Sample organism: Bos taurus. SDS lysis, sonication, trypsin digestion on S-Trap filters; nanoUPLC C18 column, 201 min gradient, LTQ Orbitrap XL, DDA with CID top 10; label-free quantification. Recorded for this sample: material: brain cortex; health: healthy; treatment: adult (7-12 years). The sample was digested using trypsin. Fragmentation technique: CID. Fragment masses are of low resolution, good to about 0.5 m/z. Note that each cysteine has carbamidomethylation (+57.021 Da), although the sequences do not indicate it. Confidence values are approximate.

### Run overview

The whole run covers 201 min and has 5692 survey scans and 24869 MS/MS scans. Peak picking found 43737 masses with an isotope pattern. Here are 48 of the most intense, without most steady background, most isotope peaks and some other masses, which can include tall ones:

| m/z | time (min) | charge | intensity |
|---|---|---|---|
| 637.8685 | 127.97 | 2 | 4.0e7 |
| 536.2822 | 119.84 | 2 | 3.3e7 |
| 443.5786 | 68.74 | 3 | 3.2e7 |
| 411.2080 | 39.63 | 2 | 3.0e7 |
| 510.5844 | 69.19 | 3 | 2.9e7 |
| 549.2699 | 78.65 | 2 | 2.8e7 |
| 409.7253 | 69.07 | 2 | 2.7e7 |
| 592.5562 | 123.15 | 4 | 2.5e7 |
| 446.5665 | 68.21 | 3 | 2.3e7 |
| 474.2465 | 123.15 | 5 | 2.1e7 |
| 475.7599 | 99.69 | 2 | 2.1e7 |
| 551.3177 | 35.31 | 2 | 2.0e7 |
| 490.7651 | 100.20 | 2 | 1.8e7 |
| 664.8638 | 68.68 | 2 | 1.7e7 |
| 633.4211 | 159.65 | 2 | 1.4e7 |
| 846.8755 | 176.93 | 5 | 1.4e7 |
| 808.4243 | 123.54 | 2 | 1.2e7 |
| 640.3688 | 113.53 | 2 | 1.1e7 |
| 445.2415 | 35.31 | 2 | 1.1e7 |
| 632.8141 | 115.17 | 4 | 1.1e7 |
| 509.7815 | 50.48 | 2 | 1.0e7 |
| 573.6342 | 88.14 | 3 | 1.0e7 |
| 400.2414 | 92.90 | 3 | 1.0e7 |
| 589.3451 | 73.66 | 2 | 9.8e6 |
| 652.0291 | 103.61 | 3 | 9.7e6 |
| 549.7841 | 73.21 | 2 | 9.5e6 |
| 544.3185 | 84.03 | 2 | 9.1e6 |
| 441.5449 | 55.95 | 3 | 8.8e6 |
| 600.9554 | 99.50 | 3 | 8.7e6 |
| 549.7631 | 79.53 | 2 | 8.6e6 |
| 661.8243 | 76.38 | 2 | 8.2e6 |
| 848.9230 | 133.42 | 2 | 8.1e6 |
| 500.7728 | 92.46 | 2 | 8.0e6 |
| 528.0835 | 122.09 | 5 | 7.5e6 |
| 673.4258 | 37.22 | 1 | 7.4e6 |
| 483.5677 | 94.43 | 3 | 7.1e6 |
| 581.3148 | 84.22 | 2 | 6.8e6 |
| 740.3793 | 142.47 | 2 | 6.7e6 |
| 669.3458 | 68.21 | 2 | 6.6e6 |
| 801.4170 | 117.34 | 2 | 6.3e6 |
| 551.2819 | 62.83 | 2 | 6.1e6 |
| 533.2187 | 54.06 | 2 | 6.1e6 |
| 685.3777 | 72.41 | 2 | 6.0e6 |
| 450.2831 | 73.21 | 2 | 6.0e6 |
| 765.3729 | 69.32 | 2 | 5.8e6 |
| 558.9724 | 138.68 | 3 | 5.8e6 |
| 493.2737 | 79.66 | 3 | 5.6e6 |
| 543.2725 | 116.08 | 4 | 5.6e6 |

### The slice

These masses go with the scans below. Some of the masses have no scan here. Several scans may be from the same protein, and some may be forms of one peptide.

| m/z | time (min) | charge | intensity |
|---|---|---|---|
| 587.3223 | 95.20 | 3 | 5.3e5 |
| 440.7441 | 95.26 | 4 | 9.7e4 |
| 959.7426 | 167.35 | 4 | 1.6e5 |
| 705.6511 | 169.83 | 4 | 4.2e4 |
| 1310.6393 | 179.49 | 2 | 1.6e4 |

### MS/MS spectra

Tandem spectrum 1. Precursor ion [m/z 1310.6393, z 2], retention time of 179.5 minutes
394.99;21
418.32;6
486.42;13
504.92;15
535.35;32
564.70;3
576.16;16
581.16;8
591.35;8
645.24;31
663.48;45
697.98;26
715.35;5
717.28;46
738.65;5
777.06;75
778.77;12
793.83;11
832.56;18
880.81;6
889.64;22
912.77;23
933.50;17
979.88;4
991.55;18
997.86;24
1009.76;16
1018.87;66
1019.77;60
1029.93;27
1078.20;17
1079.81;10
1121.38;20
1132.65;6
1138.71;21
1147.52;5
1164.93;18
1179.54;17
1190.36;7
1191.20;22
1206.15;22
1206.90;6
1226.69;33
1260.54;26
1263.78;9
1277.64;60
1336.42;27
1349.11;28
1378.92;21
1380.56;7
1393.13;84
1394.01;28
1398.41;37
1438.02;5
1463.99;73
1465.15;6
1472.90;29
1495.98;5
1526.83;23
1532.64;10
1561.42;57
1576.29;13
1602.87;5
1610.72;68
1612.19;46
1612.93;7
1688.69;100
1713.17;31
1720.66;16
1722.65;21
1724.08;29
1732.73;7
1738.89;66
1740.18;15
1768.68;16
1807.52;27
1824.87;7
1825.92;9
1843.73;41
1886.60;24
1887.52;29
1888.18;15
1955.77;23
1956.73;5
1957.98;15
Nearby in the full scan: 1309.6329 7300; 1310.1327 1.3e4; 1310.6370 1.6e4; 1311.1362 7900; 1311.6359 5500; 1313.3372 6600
Fragment assignments: 1393.13: y11; 1463.99: y12; 1610.72: y13; 1018.87: y8; 1738.89: y14; 1277.64: y10; 663.48: y5; 1226.69: b10; 535.35: y4; 1472.90: b12; 1394.01: y11 13C; 1955.77: b16; 889.64: y7; 1138.71: b9-NH3; 991.55: b8-NH3; 1825.92: b15-NH3; 1824.87: b15-H2O; 1465.15: y12 13C; 715.35: b6-H2O; 1956.73: b16 13C
Top hit: SCFQPLFQFADMQEIIQNFVR with an M+2 precursor
Posterior probability: 0.98

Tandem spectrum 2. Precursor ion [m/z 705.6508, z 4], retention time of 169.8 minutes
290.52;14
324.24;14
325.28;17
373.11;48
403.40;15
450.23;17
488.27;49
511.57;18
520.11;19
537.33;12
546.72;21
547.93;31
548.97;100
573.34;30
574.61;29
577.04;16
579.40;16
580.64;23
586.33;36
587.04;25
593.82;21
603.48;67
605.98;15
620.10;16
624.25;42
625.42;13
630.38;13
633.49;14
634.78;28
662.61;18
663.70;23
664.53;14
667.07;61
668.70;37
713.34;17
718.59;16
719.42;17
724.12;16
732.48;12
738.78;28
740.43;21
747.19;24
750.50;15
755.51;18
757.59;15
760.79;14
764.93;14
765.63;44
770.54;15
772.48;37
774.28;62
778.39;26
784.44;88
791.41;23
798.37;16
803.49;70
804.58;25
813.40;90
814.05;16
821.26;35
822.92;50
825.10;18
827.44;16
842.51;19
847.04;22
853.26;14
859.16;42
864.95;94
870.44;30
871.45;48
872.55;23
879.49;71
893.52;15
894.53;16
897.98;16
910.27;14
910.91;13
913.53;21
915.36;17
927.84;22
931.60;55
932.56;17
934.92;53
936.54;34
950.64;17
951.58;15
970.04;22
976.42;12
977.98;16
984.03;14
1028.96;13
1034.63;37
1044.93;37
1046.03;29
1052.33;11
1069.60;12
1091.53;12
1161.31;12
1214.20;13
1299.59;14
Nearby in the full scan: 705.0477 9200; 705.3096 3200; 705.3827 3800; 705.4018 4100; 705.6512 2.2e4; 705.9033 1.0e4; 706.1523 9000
Fragment assignments: 813.40: y14 2+; 784.44: y21 3+; 803.49: y7; 603.48: y5; 931.60: y8; 1044.93: y9; 1046.03: y9 13C; 804.58: y7 13C; 662.61: b12 2+; 932.56: y8 13C; 750.50: b7-H2O; 324.24: b3-NH3; 1052.33: b19 2+
Top hit: QVIQGLEALKNEHNSILQSLLETLK with an M+1 precursor
Posterior probability: 0.50
Competing matches: QVIQGLEALKNEHN[Deamidated]SILQSLLETLK - 0.20; QVIQGLEALKN[Deamidated]EHNSILQSLLETLK - 0.15

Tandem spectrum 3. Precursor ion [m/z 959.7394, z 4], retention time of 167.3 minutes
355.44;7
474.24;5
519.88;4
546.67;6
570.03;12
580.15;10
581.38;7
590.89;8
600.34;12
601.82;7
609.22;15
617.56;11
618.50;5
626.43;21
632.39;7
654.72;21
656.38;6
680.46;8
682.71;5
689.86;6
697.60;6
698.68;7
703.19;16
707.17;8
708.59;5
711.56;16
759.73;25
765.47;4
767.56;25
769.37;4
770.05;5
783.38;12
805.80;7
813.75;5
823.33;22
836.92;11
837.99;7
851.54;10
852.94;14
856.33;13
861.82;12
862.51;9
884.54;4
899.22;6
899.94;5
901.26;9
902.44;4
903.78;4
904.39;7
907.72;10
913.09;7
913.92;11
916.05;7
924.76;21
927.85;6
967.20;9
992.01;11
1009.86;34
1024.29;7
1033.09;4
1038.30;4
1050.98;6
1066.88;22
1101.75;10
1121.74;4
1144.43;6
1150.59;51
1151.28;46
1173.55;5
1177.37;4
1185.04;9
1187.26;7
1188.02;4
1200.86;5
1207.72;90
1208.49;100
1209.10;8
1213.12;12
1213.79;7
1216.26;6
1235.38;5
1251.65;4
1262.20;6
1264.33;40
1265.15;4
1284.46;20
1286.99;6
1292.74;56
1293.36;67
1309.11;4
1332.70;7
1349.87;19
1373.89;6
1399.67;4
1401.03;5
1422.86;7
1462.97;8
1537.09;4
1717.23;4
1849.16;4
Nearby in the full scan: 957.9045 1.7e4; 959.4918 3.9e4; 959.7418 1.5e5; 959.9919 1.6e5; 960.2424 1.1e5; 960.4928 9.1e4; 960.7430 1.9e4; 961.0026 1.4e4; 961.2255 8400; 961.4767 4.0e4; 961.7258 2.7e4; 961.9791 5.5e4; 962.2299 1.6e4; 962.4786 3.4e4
Fragment assignments: 1208.49: y21 2+; 1293.36: y23 2+; 1150.59: y20 2+; 1264.33: y22 2+; 1009.86: y17 2+; 767.56: y20 3+; 1066.88: y18 2+; 924.76: y15 2+; 654.72: b11 2+; 626.43: b10 2+; 1349.87: y24 2+; 711.56: b12 2+ or y18 3+; 852.94: b15 2+; 570.03: b9 2+; 783.38: b6; 862.51: y23 3+; 1251.65: b10; 519.88: y8 2+
Top hit: FQEHLQLQNLGIN[Deamidated]PANIGFSTLTMESDKFICIR
Posterior probability: 0.65
Competing matches: FQEHLQLQNLGINPANIGFSTLTMESDKFICIR with an M+1 precursor - 0.10
Deamidation and a 13C precursor both add about 1 Da.

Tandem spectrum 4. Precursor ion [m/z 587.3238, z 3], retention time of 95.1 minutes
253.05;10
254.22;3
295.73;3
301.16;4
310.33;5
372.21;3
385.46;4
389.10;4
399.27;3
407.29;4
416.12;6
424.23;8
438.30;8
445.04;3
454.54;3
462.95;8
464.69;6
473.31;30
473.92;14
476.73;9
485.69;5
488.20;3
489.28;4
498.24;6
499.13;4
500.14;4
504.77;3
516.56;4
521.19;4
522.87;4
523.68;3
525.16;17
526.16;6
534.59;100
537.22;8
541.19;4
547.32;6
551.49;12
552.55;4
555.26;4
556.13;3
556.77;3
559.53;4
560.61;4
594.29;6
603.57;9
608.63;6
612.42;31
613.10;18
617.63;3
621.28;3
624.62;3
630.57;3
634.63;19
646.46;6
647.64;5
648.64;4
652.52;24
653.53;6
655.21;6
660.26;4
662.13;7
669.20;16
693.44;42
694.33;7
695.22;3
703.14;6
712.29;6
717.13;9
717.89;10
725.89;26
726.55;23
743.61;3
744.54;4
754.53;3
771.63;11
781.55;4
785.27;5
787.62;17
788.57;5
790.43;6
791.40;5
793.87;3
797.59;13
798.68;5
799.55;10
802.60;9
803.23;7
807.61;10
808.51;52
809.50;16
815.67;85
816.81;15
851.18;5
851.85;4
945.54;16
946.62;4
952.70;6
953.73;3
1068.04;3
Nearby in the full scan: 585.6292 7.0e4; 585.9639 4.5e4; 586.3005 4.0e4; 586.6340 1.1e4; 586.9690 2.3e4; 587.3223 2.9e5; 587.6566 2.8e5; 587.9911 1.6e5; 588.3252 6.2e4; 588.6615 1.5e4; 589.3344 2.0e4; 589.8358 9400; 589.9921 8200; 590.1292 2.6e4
Fragment assignments: 534.59: b9 2+; 815.67: b7; 808.51: y7; 693.44: y6; 612.42: b11 2+; 473.31: y8 2+; 725.89: b13 2+; 652.52: b6; 945.54: y8; 669.20: b12 2+; 809.50: y7 13C; 816.81: b7 13C; 797.59: b7-H2O; 551.49: b5; 807.61: b14 2+; 802.60: y14 2+; 476.73: b8 2+; 603.57: b11-H2O 2+; 717.13: b13-H2O 2+; 438.30: b4; 424.23: y3; 694.33: y6 13C; 653.53: b6 13C; 952.70: b8; 798.68: b7-H2O 13C; 310.33: y2; 552.55: b5 13C; 407.29: y3-NH3; 946.62: y8 13C; 953.73: b8 13C
Top hit: RPAILTYHDVGLNYK
Posterior probability: 0.99

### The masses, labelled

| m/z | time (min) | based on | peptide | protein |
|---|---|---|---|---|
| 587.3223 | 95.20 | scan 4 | RPAILTYHDVGLNYK | NDRG2 |
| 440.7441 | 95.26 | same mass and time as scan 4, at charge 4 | RPAILTYHDVGLNYK | NDRG2 |
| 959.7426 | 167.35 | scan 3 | FQEHLQLQNLGIN[Deamidated]PANIGFSTLTMESDKFICIR (uncertain) | CLTC, if the peptide is right |
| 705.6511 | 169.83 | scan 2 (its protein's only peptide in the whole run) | QVIQGLEALKNEHNSILQSLLETLK with an M+1 precursor (modification uncertain) | KLC1 (rests on one peptide) |
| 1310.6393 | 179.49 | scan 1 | SCFQPLFQFADMQEIIQNFVR with an M+2 precursor | NDRG2 |

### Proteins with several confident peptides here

- Scans 1 and 4: 2 peptides of Protein NDRG2 (NDRG2, Q3ZBA8). These scans cover residues 48-83 of its 357 residues.